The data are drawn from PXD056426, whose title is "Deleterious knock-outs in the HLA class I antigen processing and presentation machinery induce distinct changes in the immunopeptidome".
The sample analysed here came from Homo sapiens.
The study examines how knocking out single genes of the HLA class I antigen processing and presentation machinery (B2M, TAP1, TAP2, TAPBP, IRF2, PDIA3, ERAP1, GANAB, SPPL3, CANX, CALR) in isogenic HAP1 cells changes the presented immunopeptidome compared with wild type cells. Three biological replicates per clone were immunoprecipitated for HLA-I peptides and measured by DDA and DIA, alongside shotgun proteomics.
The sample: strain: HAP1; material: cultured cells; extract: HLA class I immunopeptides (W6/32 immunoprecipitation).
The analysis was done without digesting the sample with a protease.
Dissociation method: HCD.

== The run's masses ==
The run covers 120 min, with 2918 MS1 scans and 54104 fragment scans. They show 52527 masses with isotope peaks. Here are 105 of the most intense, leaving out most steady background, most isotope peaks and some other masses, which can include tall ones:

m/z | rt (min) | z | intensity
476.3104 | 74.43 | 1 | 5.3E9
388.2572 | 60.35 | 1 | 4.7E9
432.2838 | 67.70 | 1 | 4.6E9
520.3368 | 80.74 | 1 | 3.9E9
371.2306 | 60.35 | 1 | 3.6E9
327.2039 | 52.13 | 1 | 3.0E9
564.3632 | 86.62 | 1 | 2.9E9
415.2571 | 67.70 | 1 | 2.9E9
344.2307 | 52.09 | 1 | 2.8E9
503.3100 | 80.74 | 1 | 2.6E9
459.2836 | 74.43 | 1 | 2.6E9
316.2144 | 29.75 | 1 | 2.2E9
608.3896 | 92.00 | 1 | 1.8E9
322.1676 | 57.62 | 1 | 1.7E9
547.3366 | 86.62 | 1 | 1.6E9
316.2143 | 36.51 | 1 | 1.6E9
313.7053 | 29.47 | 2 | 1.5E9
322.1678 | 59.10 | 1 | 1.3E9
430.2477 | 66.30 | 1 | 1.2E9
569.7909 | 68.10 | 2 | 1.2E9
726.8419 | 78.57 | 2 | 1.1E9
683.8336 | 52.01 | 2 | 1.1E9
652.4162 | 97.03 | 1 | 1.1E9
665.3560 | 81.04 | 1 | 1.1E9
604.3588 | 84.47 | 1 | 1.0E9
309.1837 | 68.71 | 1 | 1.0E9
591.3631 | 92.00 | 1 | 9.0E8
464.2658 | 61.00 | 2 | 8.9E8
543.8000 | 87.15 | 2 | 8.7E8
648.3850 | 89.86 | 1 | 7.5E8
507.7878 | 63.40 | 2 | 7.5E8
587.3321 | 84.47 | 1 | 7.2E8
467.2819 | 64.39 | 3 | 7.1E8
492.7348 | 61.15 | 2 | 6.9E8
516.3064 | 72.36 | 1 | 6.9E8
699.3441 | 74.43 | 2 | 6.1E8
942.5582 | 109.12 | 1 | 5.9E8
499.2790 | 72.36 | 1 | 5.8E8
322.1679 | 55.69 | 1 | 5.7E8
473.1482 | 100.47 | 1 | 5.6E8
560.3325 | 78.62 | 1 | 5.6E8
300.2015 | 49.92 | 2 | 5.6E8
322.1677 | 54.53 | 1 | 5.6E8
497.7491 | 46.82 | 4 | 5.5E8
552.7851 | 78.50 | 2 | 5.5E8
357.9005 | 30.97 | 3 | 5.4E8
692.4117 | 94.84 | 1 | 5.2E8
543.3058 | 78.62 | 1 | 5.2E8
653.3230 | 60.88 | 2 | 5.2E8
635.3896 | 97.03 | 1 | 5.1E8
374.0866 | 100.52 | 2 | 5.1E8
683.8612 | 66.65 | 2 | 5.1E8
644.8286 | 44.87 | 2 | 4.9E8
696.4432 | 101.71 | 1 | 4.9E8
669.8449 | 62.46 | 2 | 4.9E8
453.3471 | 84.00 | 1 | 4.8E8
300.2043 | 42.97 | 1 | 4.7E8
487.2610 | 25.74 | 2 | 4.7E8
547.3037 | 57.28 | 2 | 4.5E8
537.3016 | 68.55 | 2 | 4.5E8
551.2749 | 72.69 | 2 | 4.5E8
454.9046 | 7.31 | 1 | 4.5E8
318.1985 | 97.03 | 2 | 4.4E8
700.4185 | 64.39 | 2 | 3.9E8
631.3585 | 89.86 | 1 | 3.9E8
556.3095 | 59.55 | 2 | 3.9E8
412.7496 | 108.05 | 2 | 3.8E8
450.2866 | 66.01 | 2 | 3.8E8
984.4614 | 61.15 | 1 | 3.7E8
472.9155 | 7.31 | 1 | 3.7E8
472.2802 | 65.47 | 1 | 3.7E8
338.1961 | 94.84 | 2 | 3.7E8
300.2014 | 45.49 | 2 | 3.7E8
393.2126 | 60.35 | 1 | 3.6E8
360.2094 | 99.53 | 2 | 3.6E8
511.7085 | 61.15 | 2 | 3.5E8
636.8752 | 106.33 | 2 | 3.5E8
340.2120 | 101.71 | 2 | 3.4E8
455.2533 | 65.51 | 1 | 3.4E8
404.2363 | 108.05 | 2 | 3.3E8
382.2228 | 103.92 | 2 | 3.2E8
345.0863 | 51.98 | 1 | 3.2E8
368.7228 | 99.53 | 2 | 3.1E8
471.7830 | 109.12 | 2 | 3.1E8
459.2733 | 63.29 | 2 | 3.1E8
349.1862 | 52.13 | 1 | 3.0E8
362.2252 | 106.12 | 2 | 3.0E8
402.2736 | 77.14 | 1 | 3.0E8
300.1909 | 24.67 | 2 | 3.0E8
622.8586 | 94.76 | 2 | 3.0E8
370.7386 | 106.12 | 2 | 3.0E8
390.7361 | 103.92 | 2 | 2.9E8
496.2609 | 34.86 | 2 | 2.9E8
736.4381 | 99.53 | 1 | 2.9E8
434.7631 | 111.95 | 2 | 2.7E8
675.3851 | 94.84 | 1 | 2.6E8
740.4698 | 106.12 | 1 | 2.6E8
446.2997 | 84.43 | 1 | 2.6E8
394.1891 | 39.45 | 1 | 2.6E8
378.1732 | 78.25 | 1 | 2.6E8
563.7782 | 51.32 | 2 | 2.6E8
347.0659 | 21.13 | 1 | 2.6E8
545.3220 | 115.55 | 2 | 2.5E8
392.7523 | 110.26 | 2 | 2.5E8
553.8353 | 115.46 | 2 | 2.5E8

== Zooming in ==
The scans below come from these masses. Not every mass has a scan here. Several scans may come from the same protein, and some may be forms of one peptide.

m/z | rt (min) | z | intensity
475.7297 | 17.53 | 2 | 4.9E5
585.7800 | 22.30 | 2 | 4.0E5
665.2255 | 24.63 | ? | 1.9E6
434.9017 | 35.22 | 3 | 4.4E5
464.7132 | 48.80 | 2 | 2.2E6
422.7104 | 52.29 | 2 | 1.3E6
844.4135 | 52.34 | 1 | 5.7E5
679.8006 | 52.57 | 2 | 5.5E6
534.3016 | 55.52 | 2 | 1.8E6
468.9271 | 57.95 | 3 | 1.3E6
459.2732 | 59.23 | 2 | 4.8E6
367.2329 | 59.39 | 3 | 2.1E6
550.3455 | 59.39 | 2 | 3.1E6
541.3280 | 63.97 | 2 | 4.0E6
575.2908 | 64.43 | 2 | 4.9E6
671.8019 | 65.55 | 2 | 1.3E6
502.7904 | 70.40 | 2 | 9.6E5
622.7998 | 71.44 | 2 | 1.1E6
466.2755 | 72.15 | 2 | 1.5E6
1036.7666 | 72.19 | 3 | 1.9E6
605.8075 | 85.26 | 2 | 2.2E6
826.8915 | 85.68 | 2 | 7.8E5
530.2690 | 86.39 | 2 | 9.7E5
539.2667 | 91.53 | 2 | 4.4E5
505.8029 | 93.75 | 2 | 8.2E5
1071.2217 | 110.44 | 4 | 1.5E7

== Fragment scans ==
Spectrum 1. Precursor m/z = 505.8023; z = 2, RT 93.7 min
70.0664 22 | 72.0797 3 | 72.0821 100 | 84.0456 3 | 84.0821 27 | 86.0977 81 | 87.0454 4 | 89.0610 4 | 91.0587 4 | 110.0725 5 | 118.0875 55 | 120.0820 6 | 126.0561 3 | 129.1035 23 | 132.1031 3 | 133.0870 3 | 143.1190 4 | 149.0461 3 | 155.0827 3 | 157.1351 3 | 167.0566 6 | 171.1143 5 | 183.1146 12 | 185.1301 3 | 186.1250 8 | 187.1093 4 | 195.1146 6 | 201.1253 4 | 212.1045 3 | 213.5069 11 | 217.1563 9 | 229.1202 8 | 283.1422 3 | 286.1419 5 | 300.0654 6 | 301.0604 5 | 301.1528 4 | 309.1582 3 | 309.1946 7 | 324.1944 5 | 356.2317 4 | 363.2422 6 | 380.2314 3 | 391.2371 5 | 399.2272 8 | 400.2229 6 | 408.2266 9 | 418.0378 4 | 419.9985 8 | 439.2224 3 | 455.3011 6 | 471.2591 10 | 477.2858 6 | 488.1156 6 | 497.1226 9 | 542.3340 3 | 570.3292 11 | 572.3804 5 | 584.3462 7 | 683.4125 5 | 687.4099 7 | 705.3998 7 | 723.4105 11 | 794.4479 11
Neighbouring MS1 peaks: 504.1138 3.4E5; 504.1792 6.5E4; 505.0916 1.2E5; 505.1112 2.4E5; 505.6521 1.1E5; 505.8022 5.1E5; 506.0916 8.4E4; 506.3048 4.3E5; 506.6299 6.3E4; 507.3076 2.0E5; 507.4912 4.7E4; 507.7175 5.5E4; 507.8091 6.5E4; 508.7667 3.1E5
Sequences that fit:
- (pyro)-QVLDGKVAVV	very high
From: Transcription factor SOX-5 (SOX5, P35711)
Ion assignments:
  72.0797 Imm-V
  84.0456 a1
  84.0821 Imm-K-NH3
  86.0977 Imm-L/I
  118.0875 y1
  183.1146 a2
  217.1563 y2
  286.1419 internal LDG
  301.1528 internal DGK
  324.1944 b3
  356.2317 internal GKVA
  400.2229 internal DGKV
  439.2224 b4
  572.3804 y6
  687.4099 y7
  705.3998 b7-H2O
  723.4105 b7
  794.4479 b8

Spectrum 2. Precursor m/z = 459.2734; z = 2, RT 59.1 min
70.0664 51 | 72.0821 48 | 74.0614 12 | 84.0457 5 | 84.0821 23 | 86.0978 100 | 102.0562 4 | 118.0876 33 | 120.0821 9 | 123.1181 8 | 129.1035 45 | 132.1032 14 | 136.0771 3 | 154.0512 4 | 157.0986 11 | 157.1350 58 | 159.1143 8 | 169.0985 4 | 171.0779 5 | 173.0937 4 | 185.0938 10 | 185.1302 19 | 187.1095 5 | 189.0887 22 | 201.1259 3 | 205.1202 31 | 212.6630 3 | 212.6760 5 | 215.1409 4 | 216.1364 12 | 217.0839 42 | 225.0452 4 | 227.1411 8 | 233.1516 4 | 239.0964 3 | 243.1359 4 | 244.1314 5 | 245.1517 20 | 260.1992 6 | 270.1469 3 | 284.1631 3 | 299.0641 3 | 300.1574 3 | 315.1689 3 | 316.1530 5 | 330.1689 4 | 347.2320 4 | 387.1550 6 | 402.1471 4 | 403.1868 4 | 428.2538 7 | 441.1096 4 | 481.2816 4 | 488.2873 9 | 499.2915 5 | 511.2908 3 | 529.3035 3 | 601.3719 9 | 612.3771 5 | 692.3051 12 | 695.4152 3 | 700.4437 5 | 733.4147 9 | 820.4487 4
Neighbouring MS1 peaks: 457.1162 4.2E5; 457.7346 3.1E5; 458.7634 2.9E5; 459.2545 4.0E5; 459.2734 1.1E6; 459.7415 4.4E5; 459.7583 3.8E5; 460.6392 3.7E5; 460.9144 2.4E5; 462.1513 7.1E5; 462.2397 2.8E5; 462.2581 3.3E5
Sequences that fit:
- ALDKALTSV	very high
From: Cullin-2 (CUL2, Q13617)
Ion assignments:
  72.0821 Imm-V
  74.0614 Imm-T
  84.0821 Imm-K-NH3
  86.0978 Imm-L/I
  118.0876 y1
  157.1350 a2
  171.0779 internal TS-H2O
  185.1302 b2
  187.1095 y2-H2O
  189.0887 internal TS
  205.1202 y2
  215.1409 internal LT
  216.1364 internal DK-CO
  244.1314 internal DK
  300.1574 b3
  315.1689 internal DKA
  428.2538 b4
  481.2816 b5-H2O
  499.2915 b5
  612.3771 b6
  695.4152 b7-H2O
  733.4147 y7

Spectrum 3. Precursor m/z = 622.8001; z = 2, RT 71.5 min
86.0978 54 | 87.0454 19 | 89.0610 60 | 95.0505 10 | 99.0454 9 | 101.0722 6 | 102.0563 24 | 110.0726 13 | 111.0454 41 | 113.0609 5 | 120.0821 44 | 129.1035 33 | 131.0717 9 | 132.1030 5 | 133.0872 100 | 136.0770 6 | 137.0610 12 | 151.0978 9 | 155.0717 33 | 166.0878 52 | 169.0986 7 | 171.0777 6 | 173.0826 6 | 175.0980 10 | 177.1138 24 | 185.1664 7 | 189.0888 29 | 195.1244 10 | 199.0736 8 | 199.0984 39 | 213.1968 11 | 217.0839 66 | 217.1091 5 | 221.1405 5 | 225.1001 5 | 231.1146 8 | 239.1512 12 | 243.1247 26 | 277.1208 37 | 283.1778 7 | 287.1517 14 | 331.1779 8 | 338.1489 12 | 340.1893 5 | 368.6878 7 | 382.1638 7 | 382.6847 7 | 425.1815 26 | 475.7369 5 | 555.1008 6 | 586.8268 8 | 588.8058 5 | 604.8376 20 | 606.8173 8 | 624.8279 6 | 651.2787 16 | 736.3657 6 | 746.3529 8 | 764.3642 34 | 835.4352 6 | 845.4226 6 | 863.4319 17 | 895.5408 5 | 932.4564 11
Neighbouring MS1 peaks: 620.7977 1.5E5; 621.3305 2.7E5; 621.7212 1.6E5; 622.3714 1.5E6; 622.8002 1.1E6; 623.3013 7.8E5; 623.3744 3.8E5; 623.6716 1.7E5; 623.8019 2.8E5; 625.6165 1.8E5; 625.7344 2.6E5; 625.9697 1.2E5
Sequences that fit:
- AEHSPELVSEF	very high
From: Band 4.1-like protein 5 (EPB41L5, Q9HCM4)
Ion assignments:
  86.0978 Imm-L/I
  102.0563 Imm-E
  110.0726 Imm-H
  120.0821 Imm-F
  166.0878 y1
  277.1208 y2-H2O
  338.1489 b3
  340.1893 internal PEL
  382.1638 y3
  382.6847 b7²⁺
  425.1815 b4
  475.7369 b9²⁺
  651.2787 b6
  736.3657 a7
  746.3529 b7-H2O
  764.3642 b7
  835.4352 a8
  845.4226 b8-H2O
  863.4319 b8
  932.4564 b9-H2O

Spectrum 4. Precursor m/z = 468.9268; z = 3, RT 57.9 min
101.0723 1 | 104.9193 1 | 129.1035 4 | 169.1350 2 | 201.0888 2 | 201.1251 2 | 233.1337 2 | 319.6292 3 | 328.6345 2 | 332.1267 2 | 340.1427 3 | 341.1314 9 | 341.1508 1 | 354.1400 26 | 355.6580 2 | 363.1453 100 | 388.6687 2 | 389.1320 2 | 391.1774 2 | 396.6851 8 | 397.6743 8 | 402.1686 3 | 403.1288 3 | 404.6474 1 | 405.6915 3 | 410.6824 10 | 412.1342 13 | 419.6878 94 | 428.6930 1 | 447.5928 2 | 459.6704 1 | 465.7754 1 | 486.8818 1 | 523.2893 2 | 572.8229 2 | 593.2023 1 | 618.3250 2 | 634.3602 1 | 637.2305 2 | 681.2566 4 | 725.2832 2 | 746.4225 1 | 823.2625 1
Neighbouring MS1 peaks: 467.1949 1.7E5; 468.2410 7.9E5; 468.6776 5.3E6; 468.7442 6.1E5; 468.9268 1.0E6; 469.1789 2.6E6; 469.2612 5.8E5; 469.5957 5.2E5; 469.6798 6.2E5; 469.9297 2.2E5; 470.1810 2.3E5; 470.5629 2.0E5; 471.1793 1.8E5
Sequences that fit:
- M(ox)LVDLAKSRGVEA	high
From: Glucose-6-phosphate isomerase (GPI, P06744)
Ion assignments:
  201.0888 y2-H2O
  233.1337 a2
  447.5928 p-CH4SO³⁺
  465.7754 y9²⁺
  523.2893 y10²⁺
  572.8229 y11²⁺
  618.3250 y6
  746.4225 y7

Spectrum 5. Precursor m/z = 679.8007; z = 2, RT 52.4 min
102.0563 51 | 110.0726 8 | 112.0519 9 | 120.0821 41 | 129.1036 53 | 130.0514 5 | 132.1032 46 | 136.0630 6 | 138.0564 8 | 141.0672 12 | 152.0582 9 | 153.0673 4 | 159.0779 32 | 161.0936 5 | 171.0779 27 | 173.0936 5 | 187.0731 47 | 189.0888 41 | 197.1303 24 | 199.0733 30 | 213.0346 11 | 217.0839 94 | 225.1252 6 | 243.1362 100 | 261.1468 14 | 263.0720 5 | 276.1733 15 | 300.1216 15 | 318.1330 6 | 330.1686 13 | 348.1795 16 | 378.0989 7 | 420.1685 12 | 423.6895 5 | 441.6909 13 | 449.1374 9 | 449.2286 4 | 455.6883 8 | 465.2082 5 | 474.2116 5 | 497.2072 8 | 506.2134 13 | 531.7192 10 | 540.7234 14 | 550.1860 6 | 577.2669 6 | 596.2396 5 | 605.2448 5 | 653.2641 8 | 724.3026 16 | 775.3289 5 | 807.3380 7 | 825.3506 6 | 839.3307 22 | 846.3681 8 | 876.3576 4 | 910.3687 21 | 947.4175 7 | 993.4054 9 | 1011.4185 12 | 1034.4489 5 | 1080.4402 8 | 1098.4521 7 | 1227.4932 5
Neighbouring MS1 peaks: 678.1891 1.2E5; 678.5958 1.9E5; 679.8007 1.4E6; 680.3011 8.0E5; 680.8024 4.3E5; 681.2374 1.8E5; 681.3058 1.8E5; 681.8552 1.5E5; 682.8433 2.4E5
Sequences that fit:
- GEFKDM(ox)DATSEL	very high
From: ER membrane protein complex subunit 5 (MMGT1, Q8N4V1)
Ion assignments:
  102.0563 Imm-E
  120.0821 Imm-F
  132.1032 y1
  159.0779 a2
  161.0936 internal TS-CO
  171.0779 internal TS-H2O
  173.0936 internal AT
  187.0731 b2
  189.0888 internal TS
  199.0733 internal SE-H2O
  217.0839 internal SE
  243.1362 y2-H2O
  261.1468 y2
  263.0720 internal DM(ox)
  276.1733 internal FK
  300.1216 internal TSE-H2O
  318.1330 internal TSE
  330.1686 y3-H2O
  348.1795 y3
  378.0989 internal DM(ox)D
  420.1685 b7²⁺
  449.1374 internal DM(ox)DA
  449.2286 y4
  455.6883 b8²⁺
  497.2072 b9-H2O²⁺
  506.2134 b9²⁺
  540.7234 b10-H2O²⁺
  577.2669 b5
  605.2448 b11-H2O²⁺
  724.3026 b6
  775.3289 b7-CH4SO
  839.3307 b7
  846.3681 b8-CH4SO
  910.3687 b8
  947.4175 b9-CH4SO
  993.4054 b9-H2O
  1011.4185 b9
  1034.4489 b10-CH4SO
  1080.4402 b10-H2O
  1098.4521 b10
  1227.4932 b11

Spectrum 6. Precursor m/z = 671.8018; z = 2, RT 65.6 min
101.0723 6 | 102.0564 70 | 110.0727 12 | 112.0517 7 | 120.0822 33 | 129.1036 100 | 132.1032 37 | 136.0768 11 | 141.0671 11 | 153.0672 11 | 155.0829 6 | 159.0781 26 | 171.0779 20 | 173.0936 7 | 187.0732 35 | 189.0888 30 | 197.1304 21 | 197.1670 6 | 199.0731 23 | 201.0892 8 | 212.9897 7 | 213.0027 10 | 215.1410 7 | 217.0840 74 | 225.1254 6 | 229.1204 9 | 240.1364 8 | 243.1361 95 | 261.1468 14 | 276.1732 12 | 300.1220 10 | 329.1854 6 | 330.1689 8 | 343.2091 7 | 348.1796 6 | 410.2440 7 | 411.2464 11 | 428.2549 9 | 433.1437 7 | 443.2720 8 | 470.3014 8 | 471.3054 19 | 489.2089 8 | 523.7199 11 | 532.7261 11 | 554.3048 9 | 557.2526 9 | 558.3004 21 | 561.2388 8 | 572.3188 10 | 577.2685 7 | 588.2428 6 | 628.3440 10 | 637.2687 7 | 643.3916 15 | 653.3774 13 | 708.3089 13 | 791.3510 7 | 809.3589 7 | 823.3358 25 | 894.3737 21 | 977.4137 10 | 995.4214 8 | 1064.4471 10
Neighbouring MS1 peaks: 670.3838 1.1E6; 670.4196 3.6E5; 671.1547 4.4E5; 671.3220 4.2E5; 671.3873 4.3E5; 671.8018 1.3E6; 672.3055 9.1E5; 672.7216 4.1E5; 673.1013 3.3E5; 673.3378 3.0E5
Relative to scan 5, the neutral mass is about 16.00 Da lighter. The peaks in common include that scan's b2, b5, y1, y2 and y3. Shifted by that mass: scan 5's b6 to 708.3089, b7 to 823.3358, b8 to 894.3737, b9 to 995.4214.
Sequences that fit:
- GEFKDMDATSEL	very high
From: ER membrane protein complex subunit 5 (MMGT1, Q8N4V1)
Ion assignments:
  102.0564 Imm-E
  120.0822 Imm-F
  132.1032 y1
  159.0781 a2
  187.0732 b2
  243.1361 y2-H2O
  261.1468 y2
  330.1689 y3-H2O
  348.1796 y3
  433.1437 internal DMDA
  489.2089 b9-H2O²⁺
  532.7261 b10-H2O²⁺
  577.2685 b5
  708.3089 b6
  823.3358 b7
  894.3737 b8
  977.4137 b9-H2O
  995.4214 b9
  1064.4471 b10-H2O

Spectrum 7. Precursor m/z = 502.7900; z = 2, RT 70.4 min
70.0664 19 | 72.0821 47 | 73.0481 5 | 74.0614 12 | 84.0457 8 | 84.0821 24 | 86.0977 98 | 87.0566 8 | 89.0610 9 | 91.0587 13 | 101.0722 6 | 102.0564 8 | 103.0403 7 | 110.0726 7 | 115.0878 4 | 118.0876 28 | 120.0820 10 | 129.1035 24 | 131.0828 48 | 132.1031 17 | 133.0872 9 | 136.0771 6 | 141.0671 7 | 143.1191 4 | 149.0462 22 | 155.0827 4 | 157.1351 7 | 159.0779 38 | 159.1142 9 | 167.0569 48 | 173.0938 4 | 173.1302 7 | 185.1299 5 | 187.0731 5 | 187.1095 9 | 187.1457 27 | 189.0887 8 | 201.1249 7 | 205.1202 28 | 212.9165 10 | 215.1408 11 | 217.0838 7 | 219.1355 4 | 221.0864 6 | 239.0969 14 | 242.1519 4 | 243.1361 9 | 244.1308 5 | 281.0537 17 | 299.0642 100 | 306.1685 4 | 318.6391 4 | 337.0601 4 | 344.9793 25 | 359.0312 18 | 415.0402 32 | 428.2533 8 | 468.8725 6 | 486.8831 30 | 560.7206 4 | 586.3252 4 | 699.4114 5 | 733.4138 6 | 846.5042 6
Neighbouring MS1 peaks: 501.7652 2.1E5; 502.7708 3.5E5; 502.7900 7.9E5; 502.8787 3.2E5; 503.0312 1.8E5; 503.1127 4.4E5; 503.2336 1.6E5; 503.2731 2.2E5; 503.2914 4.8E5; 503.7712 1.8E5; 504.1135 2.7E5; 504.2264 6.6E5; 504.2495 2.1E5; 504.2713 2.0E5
Against scan 2, this peptide measures about 87.03 Da heavier. Shared peaks include scan 2's y1, y2 and y7. Moved by the same mass: that scan's b5 to 586.3252 (b6 here), b6 to 699.4114 (b7 here).
Sequences that fit:
- SALDKALTSV	very high
From: Cullin-2 (CUL2, Q13617)
Ion assignments:
  72.0821 Imm-V
  74.0614 Imm-T
  84.0821 Imm-K-NH3
  86.0977 Imm-L/I
  118.0876 y1
  131.0828 a2
  141.0671 b2-H2O
  159.0779 b2
  187.1095 y2-H2O
  205.1202 y2
  306.1685 y3
  428.2533 internal ALDK
  586.3252 b6
  699.4114 b7
  733.4138 y7
  846.5042 y8

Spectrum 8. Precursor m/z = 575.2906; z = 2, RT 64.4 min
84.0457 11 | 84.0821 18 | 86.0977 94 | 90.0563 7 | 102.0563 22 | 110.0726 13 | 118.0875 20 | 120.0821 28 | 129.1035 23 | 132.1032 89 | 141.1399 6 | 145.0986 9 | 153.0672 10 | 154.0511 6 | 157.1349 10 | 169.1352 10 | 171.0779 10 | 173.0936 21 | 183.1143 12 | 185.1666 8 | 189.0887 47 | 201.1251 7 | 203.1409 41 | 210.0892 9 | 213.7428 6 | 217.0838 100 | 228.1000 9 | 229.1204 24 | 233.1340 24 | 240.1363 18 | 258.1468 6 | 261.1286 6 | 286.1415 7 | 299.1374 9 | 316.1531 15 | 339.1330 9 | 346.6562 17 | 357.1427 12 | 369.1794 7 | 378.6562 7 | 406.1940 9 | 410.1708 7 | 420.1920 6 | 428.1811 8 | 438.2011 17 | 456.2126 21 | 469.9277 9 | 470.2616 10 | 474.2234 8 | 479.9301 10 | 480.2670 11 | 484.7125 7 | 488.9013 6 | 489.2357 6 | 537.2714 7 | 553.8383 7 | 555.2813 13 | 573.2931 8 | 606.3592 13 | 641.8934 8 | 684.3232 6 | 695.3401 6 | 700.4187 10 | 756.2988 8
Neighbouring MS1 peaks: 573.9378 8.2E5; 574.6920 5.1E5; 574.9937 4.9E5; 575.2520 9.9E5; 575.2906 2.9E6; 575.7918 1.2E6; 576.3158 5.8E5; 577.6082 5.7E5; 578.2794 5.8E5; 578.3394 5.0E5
Sequences that fit:
- SEVGTVEGSTAL	very high
From: Transcription termination factor 1 (TTF1, Q15361)
Ion assignments:
  84.0457 Imm-E-H2O
  86.0977 Imm-L/I
  102.0563 Imm-E
  132.1032 y1
  145.0986 internal TA-CO
  173.0936 internal TA
  183.1143 internal TV-H2O
  189.0887 a2
  201.1251 internal TV
  203.1409 y2
  217.0838 b2
  229.1204 internal EV
  240.1363 internal VGT-H2O
  258.1468 internal VGT
  286.1415 internal EVG
  316.1531 b3
  456.2126 b5-H2O
  474.2234 b5
  555.2813 b6-H2O
  573.2931 b6
  684.3232 b7-H2O

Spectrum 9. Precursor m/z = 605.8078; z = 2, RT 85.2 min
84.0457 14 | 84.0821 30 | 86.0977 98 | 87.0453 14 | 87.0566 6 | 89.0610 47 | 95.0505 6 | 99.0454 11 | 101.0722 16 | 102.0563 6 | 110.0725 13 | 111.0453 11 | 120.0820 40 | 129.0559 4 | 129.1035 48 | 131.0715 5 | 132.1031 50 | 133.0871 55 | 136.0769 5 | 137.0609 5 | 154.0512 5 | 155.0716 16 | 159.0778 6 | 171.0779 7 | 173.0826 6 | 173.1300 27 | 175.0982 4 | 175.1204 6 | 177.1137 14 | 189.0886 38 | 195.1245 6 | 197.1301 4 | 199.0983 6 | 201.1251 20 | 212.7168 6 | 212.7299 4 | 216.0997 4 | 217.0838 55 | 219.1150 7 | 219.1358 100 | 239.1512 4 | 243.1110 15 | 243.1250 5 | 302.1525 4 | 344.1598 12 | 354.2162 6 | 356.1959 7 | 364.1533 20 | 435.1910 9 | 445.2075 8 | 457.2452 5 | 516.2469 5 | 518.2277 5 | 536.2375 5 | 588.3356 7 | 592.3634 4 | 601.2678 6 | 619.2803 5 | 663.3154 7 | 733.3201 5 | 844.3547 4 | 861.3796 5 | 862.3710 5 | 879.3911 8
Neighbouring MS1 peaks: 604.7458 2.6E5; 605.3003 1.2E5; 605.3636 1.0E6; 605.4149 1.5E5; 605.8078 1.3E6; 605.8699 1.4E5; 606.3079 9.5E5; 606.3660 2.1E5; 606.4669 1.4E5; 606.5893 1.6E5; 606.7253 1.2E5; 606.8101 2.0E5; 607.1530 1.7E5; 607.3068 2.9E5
Sequences that fit:
- SEFATTNQISL	very high
From: COMM domain-containing protein 7 (COMMD7, Q86VX2)
Ion assignments:
  84.0457 Imm-E-H2O
  86.0977 Imm-L/I
  87.0566 Imm-N
  101.0722 Imm-Q
  102.0563 Imm-E
  120.0820 Imm-F
  132.1031 y1
  189.0886 a2
  201.1251 y2-H2O
  216.0997 internal TN
  217.0838 b2
  219.1150 internal FA
  219.1358 y2
  243.1110 internal NQ
  344.1598 internal TNQ
  356.1959 internal NQI
  364.1533 b3
  435.1910 b4
  445.2075 internal TTNQ
  457.2452 internal TNQI
  518.2277 b5-H2O
  536.2375 b5
  619.2803 b6-H2O
  733.3201 b7-H2O
  861.3796 b8-H2O
  862.3710 b8-NH3
  879.3911 b8

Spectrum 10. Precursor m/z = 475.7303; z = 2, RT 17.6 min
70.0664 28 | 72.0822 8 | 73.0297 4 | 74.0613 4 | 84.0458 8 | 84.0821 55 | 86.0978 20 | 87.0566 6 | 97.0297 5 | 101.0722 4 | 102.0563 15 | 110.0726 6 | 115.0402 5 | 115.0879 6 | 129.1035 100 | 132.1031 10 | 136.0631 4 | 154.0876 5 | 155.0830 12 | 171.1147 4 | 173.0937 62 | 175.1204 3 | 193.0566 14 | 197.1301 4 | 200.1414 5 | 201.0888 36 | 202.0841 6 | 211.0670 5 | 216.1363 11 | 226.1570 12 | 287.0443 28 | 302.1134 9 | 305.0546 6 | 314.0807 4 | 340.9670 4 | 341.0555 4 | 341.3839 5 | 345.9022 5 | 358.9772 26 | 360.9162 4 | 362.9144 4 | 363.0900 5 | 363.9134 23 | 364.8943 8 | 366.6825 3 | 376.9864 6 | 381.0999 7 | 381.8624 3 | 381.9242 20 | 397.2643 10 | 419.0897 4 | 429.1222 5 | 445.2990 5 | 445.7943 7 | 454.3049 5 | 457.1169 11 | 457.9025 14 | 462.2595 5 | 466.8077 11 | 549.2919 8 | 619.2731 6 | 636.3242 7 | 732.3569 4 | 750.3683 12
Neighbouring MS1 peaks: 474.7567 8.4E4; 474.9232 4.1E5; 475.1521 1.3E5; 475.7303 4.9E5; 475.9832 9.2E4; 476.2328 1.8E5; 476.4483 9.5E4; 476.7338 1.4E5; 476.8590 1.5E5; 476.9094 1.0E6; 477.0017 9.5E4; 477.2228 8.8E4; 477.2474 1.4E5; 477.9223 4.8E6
Sequences that fit:
- AENSSKSDL	very high
From: U3 small nucleolar ribonucleoprotein protein MPP10 (MPHOSPH10, O00566)
Ion assignments:
  84.0458 Imm-E-H2O
  84.0821 Imm-K-NH3
  86.0978 Imm-L/I
  87.0566 Imm-N
  102.0563 Imm-E
  132.1031 y1
  173.0937 a2
  201.0888 b2
  366.6825 y7-H2O²⁺
  462.2595 y4
  549.2919 y5
  636.3242 y6
  732.3569 y7-H2O
  750.3683 y7

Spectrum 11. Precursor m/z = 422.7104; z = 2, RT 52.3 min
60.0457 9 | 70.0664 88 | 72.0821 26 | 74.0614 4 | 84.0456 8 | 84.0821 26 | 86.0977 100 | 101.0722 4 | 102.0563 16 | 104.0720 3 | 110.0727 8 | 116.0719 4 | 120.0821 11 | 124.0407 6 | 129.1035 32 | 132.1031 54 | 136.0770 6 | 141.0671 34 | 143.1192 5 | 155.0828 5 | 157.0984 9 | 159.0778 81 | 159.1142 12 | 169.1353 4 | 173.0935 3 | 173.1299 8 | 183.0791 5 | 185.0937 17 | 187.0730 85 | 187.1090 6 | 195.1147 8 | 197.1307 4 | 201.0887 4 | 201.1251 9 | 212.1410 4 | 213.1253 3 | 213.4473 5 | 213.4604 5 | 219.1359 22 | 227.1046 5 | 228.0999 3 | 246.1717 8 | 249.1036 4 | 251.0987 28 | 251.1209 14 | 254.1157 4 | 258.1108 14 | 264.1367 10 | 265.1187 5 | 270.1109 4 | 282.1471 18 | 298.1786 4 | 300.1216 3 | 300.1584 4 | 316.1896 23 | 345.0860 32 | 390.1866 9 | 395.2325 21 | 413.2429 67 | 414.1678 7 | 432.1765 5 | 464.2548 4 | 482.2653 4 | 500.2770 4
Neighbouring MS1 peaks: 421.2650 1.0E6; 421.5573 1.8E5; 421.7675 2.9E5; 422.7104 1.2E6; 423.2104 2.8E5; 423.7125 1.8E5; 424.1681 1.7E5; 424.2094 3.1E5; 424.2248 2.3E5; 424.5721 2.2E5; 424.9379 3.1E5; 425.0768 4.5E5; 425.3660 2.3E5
Sequences that fit:
- GEASSPPSL	very high
From: Mitogen-activated protein kinase kinase kinase 21 (MAP3K21, Q5TCX8)
Ion assignments:
  60.0457 Imm-S
  70.0664 Imm-P
  84.0456 Imm-E-H2O
  86.0977 Imm-L/I
  102.0563 Imm-E
  132.1031 y1
  157.0984 internal SP-CO
  159.0778 a2
  173.0935 internal EA-CO
  183.0791 internal EA-H2O
  185.0937 internal SP
  187.0730 b2
  195.1147 internal PP
  201.0887 internal EA
  201.1251 y2-H2O
  219.1359 y2
  258.1108 b3
  264.1367 internal SPP-H2O
  282.1471 internal SPP
  298.1786 y3-H2O
  316.1896 y3
  395.2325 y4-H2O
  413.2429 y4
  414.1678 b5-H2O
  432.1765 b5
  482.2653 y5-H2O
  500.2770 y5

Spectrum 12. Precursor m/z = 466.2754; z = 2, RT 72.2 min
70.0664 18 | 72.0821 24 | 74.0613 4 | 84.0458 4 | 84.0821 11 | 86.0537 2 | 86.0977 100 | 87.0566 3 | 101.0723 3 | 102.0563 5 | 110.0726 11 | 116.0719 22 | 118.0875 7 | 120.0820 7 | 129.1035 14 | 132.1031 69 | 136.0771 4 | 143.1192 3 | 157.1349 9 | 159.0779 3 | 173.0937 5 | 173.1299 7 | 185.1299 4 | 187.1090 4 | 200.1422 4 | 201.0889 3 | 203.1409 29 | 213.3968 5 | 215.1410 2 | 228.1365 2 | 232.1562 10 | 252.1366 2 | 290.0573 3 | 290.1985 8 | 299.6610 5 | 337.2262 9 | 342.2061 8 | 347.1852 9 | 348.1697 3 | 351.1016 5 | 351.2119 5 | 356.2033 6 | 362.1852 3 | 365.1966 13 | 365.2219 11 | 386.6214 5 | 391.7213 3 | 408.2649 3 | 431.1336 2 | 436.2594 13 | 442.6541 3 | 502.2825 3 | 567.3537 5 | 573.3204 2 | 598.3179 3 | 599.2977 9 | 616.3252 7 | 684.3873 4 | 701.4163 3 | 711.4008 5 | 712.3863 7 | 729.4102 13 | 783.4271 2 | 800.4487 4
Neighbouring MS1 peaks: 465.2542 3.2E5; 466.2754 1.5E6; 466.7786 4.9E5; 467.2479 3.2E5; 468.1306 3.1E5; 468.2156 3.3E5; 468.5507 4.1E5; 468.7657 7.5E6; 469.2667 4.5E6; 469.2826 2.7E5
Sequences that fit:
- QVHPPGLAL	very high
From: Zinc finger protein 40 (HIVEP1, P15822)
Ion assignments:
  70.0664 Imm-P
  72.0821 Imm-V
  84.0458 Imm-Q-NH3
  86.0977 Imm-L/I
  101.0723 a1
  110.0726 Imm-H
  132.1031 y1
  185.1299 y2-H2O
  200.1422 a2
  203.1409 y2
  228.1365 b2
  252.1366 internal PPG
  299.6610 b6-H2O²⁺
  347.1852 b3-H2O
  348.1697 b3-NH3
  356.2033 b7-H2O²⁺
  365.1966 b3
  365.2219 internal PPGL
  391.7213 b8-H2O²⁺
  436.2594 internal PPGLA
  567.3537 y6
  598.3179 b6-H2O
  599.2977 b6-NH3
  616.3252 b6
  701.4163 a7
  711.4008 b7-H2O
  712.3863 b7-NH3
  729.4102 b7
  783.4271 b8-NH3
  800.4487 b8

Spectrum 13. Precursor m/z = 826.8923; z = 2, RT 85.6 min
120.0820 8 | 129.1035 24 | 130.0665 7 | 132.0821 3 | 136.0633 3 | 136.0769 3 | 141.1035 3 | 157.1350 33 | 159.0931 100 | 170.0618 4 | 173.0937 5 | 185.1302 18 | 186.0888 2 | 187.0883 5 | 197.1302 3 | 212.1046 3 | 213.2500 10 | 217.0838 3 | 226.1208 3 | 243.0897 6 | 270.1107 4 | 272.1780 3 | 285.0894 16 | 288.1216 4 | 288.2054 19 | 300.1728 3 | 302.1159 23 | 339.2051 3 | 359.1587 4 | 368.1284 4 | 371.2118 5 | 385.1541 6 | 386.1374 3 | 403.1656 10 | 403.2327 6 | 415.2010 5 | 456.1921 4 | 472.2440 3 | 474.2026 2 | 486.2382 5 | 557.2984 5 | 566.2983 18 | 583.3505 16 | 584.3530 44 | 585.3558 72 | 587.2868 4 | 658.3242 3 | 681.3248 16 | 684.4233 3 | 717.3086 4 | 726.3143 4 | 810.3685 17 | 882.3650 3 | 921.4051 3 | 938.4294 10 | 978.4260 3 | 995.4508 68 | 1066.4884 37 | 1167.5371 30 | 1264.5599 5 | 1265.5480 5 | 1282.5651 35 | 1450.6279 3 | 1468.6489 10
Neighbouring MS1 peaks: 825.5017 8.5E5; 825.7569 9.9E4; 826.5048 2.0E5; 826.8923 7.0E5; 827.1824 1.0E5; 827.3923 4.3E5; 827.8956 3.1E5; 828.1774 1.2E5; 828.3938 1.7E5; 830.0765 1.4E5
Sequences that fit:
- ALWDTAGQEDYDRL	very high
From: Transforming protein RhoA (RHOA, P61586) (or a close relative)
Ion assignments:
  136.0769 Imm-Y
  157.1350 a2
  159.0931 Imm-W
  173.0937 internal TA
  185.1302 b2
  186.0888 internal GQ
  217.0838 internal DT
  270.1107 internal DTA-H2O
  272.1780 internal LW-CO
  288.1216 internal DTA
  288.2054 y2
  300.1728 internal LW
  302.1159 internal WD
  371.2118 b3
  385.1541 internal WDT-H2O
  403.1656 internal WDT
  403.2327 y3
  415.2010 internal LWD
  474.2026 internal WDTA
  486.2382 b4
  566.2983 y4
  587.2868 b5
  658.3242 b6
  681.3248 y5
  726.3143 y12-NH3²⁺
  810.3685 y6
  921.4051 y7-NH3
  938.4294 y7
  978.4260 y8-NH3
  995.4508 y8
  1066.4884 y9
  1167.5371 y10
  1264.5599 y11-H2O
  1265.5480 y11-NH3
  1282.5651 y11
  1450.6279 y12-H2O
  1468.6489 y12

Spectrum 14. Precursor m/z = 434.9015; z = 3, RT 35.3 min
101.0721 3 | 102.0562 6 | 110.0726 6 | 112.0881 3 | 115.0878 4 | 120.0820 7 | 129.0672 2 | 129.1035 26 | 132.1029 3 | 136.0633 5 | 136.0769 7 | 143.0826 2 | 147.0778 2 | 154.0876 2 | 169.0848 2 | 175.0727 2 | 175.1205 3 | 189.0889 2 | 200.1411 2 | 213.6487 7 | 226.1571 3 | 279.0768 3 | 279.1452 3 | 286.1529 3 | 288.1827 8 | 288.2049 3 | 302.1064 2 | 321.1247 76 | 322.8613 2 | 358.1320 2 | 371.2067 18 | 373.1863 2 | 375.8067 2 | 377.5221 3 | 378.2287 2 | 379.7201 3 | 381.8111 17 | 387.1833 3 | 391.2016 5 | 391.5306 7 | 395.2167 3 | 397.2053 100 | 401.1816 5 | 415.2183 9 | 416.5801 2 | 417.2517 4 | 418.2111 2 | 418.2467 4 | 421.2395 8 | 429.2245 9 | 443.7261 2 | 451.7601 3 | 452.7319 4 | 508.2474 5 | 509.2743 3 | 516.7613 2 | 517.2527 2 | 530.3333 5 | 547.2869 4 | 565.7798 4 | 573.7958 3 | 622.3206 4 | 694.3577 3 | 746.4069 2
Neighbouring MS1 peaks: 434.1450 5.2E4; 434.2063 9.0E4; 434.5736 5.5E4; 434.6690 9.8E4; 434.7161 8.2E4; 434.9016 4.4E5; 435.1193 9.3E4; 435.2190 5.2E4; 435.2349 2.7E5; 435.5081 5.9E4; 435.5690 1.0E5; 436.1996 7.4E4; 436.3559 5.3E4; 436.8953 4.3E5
Sequences that fit:
- REDRSEIERL	high
From: Centrosomal protein of 63 kDa (CEP63, Q96MT8)
Ion assignments:
  102.0562 Imm-E
  112.0881 Imm-R-NH3
  132.1029 y1
  279.1452 b4²⁺
  286.1529 b2
  288.2049 y2
  373.1863 a3
  387.1833 b6²⁺
  401.1816 b3
  417.2517 y3
  429.2245 p-NH3³⁺
  443.7261 b7²⁺
  451.7601 y7²⁺
  508.2474 b8²⁺
  509.2743 y8²⁺
  530.3333 y4
  573.7958 y9²⁺
  746.4069 y6

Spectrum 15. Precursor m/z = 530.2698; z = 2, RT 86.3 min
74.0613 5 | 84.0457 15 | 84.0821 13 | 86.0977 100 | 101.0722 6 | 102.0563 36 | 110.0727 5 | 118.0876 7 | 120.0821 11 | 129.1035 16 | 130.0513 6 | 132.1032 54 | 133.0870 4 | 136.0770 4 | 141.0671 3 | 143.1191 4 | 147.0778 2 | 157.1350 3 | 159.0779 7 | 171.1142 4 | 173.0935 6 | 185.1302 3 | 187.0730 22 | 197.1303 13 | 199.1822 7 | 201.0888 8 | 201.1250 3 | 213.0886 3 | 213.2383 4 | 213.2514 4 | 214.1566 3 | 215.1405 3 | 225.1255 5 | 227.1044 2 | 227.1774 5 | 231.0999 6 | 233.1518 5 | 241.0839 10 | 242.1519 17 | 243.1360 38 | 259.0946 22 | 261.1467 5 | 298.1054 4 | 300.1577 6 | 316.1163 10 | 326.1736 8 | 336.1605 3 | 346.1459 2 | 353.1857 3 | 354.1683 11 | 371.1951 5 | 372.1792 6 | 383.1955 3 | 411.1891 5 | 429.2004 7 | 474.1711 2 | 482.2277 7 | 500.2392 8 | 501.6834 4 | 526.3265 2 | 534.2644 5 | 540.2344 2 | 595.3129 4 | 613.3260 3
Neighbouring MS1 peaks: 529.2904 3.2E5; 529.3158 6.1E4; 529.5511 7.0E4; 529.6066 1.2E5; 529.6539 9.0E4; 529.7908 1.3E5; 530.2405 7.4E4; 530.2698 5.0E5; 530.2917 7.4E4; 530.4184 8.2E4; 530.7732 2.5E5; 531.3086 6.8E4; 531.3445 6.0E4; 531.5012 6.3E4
Sequences that fit:
- EEIQLGEEL	very high
From: Mitochondrial import receptor subunit TOM20 homolog (TOMM20, Q15388)
Ion assignments:
  84.0457 Imm-E-H2O
  86.0977 Imm-L/I
  101.0722 Imm-Q
  102.0563 a1
  132.1032 y1
  143.1191 internal LG-CO
  159.0779 internal GE-CO
  171.1142 internal LG
  187.0730 internal GE
  214.1566 internal IQ-CO
  231.0999 a2
  241.0839 b2-H2O
  242.1519 internal IQ
  243.1360 y2-H2O
  259.0946 b2
  261.1467 y2
  298.1054 internal GEE-H2O
  300.1577 internal LGE
  316.1163 internal GEE
  353.1857 internal EIQ-H2O
  354.1683 b3-H2O
  371.1951 internal EIQ
  372.1792 b3
  429.2004 y4-H2O
  482.2277 b4-H2O
  500.2392 b4
  595.3129 b5-H2O
  613.3260 b5

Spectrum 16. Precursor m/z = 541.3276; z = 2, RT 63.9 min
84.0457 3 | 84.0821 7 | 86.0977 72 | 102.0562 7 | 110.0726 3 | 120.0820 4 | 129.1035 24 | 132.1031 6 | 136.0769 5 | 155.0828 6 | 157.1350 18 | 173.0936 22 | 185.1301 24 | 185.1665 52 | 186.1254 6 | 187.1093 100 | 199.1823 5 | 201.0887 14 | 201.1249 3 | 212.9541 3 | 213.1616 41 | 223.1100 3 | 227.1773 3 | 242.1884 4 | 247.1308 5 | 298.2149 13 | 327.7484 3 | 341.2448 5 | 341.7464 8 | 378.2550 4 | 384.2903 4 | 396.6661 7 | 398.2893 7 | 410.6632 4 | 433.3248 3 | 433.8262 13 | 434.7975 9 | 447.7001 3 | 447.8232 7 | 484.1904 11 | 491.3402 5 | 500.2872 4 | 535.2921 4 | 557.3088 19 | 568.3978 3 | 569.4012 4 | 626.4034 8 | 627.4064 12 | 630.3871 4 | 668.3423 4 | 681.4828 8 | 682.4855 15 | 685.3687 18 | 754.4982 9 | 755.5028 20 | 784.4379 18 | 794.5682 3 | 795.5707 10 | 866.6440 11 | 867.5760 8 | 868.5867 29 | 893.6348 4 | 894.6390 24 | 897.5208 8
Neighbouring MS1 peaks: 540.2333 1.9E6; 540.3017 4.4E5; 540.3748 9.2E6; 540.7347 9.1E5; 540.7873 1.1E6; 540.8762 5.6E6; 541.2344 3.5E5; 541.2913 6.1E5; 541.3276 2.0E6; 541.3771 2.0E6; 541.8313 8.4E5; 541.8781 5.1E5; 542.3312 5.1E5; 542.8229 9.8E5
Sequences that fit:
- ALIVQGPREV	very high
From: Proton-activated chloride channel (PACC1, Q9H813)
Ion assignments:
  84.0457 Imm-E-H2O
  86.0977 Imm-L/I
  102.0562 Imm-E
  157.1350 a2
  185.1301 b2
  247.1308 y2
  298.2149 b3
  500.2872 y4
  557.3088 y5
  668.3423 y6-NH3
  685.3687 y6
  784.4379 y7
  897.5208 y8
Probably mixed in: VLLKARLVPA (2+, m/z 540.37): y2 187.1093, b2 213.1616, y6 626.4034, b6 681.4828, y7 754.4982, b7 794.5682, y8 867.5760, b8 893.6348

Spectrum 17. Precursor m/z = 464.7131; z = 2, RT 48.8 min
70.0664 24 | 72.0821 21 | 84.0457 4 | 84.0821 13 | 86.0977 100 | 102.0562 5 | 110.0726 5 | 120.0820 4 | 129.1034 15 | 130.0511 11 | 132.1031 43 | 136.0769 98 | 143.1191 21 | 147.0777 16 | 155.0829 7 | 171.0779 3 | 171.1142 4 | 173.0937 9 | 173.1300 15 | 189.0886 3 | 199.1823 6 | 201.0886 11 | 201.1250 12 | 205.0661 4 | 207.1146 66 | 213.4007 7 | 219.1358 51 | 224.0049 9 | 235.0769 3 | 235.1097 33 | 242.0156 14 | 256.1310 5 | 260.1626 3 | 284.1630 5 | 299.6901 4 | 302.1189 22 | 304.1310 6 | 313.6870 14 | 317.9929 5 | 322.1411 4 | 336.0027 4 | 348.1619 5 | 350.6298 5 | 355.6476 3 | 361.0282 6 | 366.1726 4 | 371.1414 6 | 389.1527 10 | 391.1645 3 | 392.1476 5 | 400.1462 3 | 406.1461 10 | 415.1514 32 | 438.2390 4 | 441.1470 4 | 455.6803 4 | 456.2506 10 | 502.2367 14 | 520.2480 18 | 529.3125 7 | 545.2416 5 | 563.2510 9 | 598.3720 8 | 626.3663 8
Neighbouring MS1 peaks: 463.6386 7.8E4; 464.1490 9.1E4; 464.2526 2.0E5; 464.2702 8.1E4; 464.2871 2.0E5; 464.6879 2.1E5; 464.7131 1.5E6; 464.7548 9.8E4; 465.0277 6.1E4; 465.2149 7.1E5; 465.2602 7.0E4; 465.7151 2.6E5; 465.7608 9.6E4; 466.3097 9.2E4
Sequences that fit:
- YASSPGM(ox)SL	very high
From: RUN domain-containing protein 1 (RUNDC1, Q96C34)
Ion assignments:
  70.0664 Imm-P
  86.0977 Imm-L/I
  132.1031 y1
  136.0769 Imm-Y
  155.0829 internal PG
  201.1250 y2-H2O
  205.0661 internal GM(ox)
  207.1146 a2
  219.1358 y2
  235.0769 internal M(ox)S
  235.1097 b2
  302.1189 internal PGM(ox)
  304.1310 b3-H2O
  322.1411 b3
  348.1619 y3-H2O
  366.1726 y3
  389.1527 internal SPGM(ox)
  391.1645 b4-H2O
  456.2506 y5-CH4SO
  502.2367 y5-H2O
  520.2480 y5
  545.2416 b6-H2O
  563.2510 b6

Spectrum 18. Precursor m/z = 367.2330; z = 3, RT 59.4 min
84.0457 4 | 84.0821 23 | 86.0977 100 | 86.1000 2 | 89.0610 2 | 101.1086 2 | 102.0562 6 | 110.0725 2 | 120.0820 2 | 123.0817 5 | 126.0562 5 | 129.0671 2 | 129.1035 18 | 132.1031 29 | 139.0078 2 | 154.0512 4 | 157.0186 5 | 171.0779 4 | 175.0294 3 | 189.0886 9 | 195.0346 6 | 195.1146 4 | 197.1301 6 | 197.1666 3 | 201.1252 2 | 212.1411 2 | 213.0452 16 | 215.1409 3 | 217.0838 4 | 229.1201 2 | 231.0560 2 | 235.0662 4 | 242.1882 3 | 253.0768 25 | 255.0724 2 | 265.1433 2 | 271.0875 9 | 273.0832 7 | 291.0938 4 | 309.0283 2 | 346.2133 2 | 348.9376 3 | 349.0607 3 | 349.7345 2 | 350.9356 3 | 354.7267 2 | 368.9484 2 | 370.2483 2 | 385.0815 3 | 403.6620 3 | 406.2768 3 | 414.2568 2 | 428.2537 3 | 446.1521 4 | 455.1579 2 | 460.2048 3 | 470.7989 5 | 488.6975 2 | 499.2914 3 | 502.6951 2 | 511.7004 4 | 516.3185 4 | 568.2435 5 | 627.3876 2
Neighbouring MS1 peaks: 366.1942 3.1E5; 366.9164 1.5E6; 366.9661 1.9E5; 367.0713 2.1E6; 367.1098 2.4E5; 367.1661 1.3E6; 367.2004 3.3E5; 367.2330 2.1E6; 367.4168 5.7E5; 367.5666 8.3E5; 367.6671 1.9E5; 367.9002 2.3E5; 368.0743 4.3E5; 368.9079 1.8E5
Sequences that fit:
- KLQEKVELL	very high
From: E3 ubiquitin-protein ligase BRE1A (RNF20, Q5VTR2)
Ion assignments:
  84.0457 Imm-E-H2O
  84.0821 Imm-K-NH3
  86.0977 Imm-L/I
  101.1086 a1
  102.0562 Imm-E
  132.1031 y1
  242.1882 b2
  354.7267 b6-H2O²⁺
  370.2483 b3
  428.2537 b7²⁺
  499.2914 b4
  627.3876 b5

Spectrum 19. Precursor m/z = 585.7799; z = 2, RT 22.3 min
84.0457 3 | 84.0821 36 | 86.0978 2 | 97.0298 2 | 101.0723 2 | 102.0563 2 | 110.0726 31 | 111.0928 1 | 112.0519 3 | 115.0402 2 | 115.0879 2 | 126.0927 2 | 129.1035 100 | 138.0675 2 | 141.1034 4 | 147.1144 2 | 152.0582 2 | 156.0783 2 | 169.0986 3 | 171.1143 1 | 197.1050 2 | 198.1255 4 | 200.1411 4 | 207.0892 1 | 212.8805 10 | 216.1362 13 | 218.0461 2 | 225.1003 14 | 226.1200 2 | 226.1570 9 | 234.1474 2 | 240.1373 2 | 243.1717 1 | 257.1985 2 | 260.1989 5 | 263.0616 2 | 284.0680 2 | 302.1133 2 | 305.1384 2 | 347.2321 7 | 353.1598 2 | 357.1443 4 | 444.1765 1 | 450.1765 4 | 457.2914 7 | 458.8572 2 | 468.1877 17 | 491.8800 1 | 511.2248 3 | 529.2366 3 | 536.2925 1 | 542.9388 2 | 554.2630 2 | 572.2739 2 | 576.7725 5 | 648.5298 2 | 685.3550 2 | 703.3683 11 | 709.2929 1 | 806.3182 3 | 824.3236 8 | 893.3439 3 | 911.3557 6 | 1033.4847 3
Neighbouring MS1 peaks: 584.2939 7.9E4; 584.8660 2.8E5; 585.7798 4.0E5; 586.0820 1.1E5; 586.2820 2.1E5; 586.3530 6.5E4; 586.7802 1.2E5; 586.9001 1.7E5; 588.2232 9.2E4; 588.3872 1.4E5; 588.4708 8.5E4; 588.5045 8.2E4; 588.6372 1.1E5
Sequences that fit:
- HSQDPSGDSKL	very high
From: Transcriptional regulator Kaiso (ZBTB33, Q86T24)
Ion assignments:
  84.0457 Imm-Q-NH3
  84.0821 Imm-K-NH3
  86.0978 Imm-L/I
  101.0723 Imm-Q
  110.0726 Imm-H
  197.1050 a2
  207.0892 b2-H2O
  225.1003 b2
  243.1717 y2-NH3
  260.1989 y2
  347.2321 y3
  353.1598 b3
  357.1443 internal DPSG
  444.1765 internal PSGDS
  450.1765 b4-H2O
  468.1877 b4
  511.2248 b10-H2O²⁺
  572.2739 internal PSGDSK
  576.7725 p-H2O²⁺
  685.3550 y7-H2O
  703.3683 y7
  709.2929 b7
  806.3182 b8-H2O
  824.3236 b8
  893.3439 b9-H2O
  911.3557 b9
  1033.4847 y10

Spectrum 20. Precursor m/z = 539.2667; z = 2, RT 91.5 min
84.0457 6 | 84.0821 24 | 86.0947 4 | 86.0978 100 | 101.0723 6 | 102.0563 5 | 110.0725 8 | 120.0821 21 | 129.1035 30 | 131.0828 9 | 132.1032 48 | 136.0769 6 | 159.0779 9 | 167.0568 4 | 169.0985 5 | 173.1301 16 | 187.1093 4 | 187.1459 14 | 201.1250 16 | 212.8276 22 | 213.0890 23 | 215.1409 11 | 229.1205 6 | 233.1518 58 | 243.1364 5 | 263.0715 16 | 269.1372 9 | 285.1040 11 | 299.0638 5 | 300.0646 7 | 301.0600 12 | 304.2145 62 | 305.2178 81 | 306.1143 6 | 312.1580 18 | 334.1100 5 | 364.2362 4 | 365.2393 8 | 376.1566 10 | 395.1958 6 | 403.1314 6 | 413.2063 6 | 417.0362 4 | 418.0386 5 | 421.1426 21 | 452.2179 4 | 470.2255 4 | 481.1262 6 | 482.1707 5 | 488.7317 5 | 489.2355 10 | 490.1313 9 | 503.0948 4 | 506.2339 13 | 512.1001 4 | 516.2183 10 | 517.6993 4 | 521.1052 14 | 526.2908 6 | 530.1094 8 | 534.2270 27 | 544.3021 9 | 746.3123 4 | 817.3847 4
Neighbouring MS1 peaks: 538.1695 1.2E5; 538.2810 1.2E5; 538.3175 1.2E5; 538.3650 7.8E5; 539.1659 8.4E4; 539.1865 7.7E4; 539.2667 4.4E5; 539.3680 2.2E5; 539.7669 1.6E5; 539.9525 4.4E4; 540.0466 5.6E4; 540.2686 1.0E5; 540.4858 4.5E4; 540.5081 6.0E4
Sequences that fit:
- SAM(ox)DLPDVTL	very high
From: Phosphatidate phosphatase LPIN2 (LPIN2, Q92539)
Ion assignments:
  86.0978 Imm-L/I
  131.0828 a2
  132.1032 y1
  159.0779 b2
  215.1409 y2-H2O
  233.1518 y2
  306.1143 b3
  312.1580 internal PDV
  334.1100 internal AM(ox)D
  376.1566 internal M(ox)DL
  403.1314 b4-H2O
  413.2063 internal PDVT
  421.1426 b4
  470.2255 b5-CH4SO
  506.2339 a5
  516.2183 b5-H2O
  526.2908 y5-H2O
  534.2270 b5
  544.3021 y5
  746.3123 b7

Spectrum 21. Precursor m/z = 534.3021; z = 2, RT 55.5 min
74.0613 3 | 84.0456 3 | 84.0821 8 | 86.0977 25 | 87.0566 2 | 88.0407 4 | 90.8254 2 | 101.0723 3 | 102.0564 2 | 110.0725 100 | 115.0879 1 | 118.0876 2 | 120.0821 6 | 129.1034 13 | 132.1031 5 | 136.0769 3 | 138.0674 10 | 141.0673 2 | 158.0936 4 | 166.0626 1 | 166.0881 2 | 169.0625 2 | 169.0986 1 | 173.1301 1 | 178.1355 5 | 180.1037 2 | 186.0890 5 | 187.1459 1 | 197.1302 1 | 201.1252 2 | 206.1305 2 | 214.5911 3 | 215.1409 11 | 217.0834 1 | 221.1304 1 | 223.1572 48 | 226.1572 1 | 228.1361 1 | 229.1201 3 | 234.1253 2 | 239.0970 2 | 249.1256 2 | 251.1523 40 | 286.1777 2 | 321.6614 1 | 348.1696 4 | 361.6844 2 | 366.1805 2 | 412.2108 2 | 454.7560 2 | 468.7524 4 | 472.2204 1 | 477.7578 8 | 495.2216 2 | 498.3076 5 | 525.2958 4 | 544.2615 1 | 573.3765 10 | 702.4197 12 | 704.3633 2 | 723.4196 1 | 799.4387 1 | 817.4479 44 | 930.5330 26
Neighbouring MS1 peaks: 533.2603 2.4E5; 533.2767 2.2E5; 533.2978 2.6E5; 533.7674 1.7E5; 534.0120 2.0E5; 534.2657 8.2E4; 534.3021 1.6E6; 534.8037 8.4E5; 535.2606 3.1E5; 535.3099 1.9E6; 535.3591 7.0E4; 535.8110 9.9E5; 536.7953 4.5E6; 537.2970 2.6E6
Sequences that fit:
- HLDEARTLL	very high
From: E3 ubiquitin-protein ligase BRE1A (RNF20, Q5VTR2)
Ion assignments:
  74.0613 Imm-T
  84.0456 Imm-E-H2O
  86.0977 Imm-L/I
  88.0407 Imm-D
  102.0564 Imm-E
  110.0725 Imm-H
  132.1031 y1
  187.1459 internal TL-CO
  197.1302 internal TL-H2O
  201.1252 internal LD-CO
  215.1409 internal TL
  223.1572 a2
  229.1201 internal LD
  251.1523 b2
  348.1696 b3-H2O
  361.6844 b6²⁺
  366.1805 b3
  412.2108 b7²⁺
  468.7524 b8²⁺
  472.2204 internal DEAR
  495.2216 b4
  525.2958 p-H2O²⁺
  573.3765 y5
  702.4197 y6
  799.4387 y7-H2O
  817.4479 y7
  930.5330 y8

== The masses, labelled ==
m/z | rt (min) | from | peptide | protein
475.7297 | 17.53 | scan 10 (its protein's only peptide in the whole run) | AENSSKSDL | MPHOSPH10 (rests on one peptide)
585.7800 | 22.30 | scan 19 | HSQDPSGDSKL | ZBTB33
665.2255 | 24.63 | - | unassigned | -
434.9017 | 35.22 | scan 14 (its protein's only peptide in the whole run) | REDRSEIERL | CEP63 (rests on one peptide)
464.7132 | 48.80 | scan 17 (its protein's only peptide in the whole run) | YASSPGM(ox)SL | RUNDC1 (rests on one peptide)
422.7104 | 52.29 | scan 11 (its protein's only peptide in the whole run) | GEASSPPSL | MAP3K21 (rests on one peptide)
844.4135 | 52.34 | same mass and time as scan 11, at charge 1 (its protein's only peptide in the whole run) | GEASSPPSL | MAP3K21 (rests on one peptide)
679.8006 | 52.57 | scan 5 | GEFKDM(ox)DATSEL | MMGT1
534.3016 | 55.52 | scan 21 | HLDEARTLL | RNF20
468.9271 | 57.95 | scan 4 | M(ox)LVDLAKSRGVEA | GPI
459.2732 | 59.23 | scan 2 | ALDKALTSV | CUL2
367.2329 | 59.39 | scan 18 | KLQEKVELL | RNF20
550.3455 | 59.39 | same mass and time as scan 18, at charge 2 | KLQEKVELL | RNF20
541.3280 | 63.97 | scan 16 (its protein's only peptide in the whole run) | ALIVQGPREV | PACC1 (rests on one peptide)
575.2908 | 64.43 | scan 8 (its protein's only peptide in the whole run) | SEVGTVEGSTAL | TTF1 (rests on one peptide)
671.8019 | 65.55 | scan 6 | GEFKDMDATSEL | MMGT1
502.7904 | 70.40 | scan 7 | SALDKALTSV | CUL2
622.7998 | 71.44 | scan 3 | AEHSPELVSEF | EPB41L5
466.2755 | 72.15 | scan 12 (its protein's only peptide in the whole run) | QVHPPGLAL | HIVEP1 (rests on one peptide)
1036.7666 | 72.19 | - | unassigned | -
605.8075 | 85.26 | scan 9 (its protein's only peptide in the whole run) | SEFATTNQISL | COMMD7 (rests on one peptide)
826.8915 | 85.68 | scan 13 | ALWDTAGQEDYDRL | RHOA (or a close relative)
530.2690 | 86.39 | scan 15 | EEIQLGEEL | TOMM20
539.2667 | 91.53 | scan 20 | SAM(ox)DLPDVTL | LPIN2
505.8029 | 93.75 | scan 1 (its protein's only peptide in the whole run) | (pyro)-QVLDGKVAVV | SOX5 (rests on one peptide)
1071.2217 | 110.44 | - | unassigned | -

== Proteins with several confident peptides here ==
- Scans 2 and 7: 2 peptides of Cullin-2 (CUL2, Q13617). These scans cover residues 366-375 of its 745 residues.
- Scans 18 and 21: 2 peptides of E3 ubiquitin-protein ligase BRE1A (RNF20, Q5VTR2). These scans cover residues 194-202 and 401-409 of its 975 residues.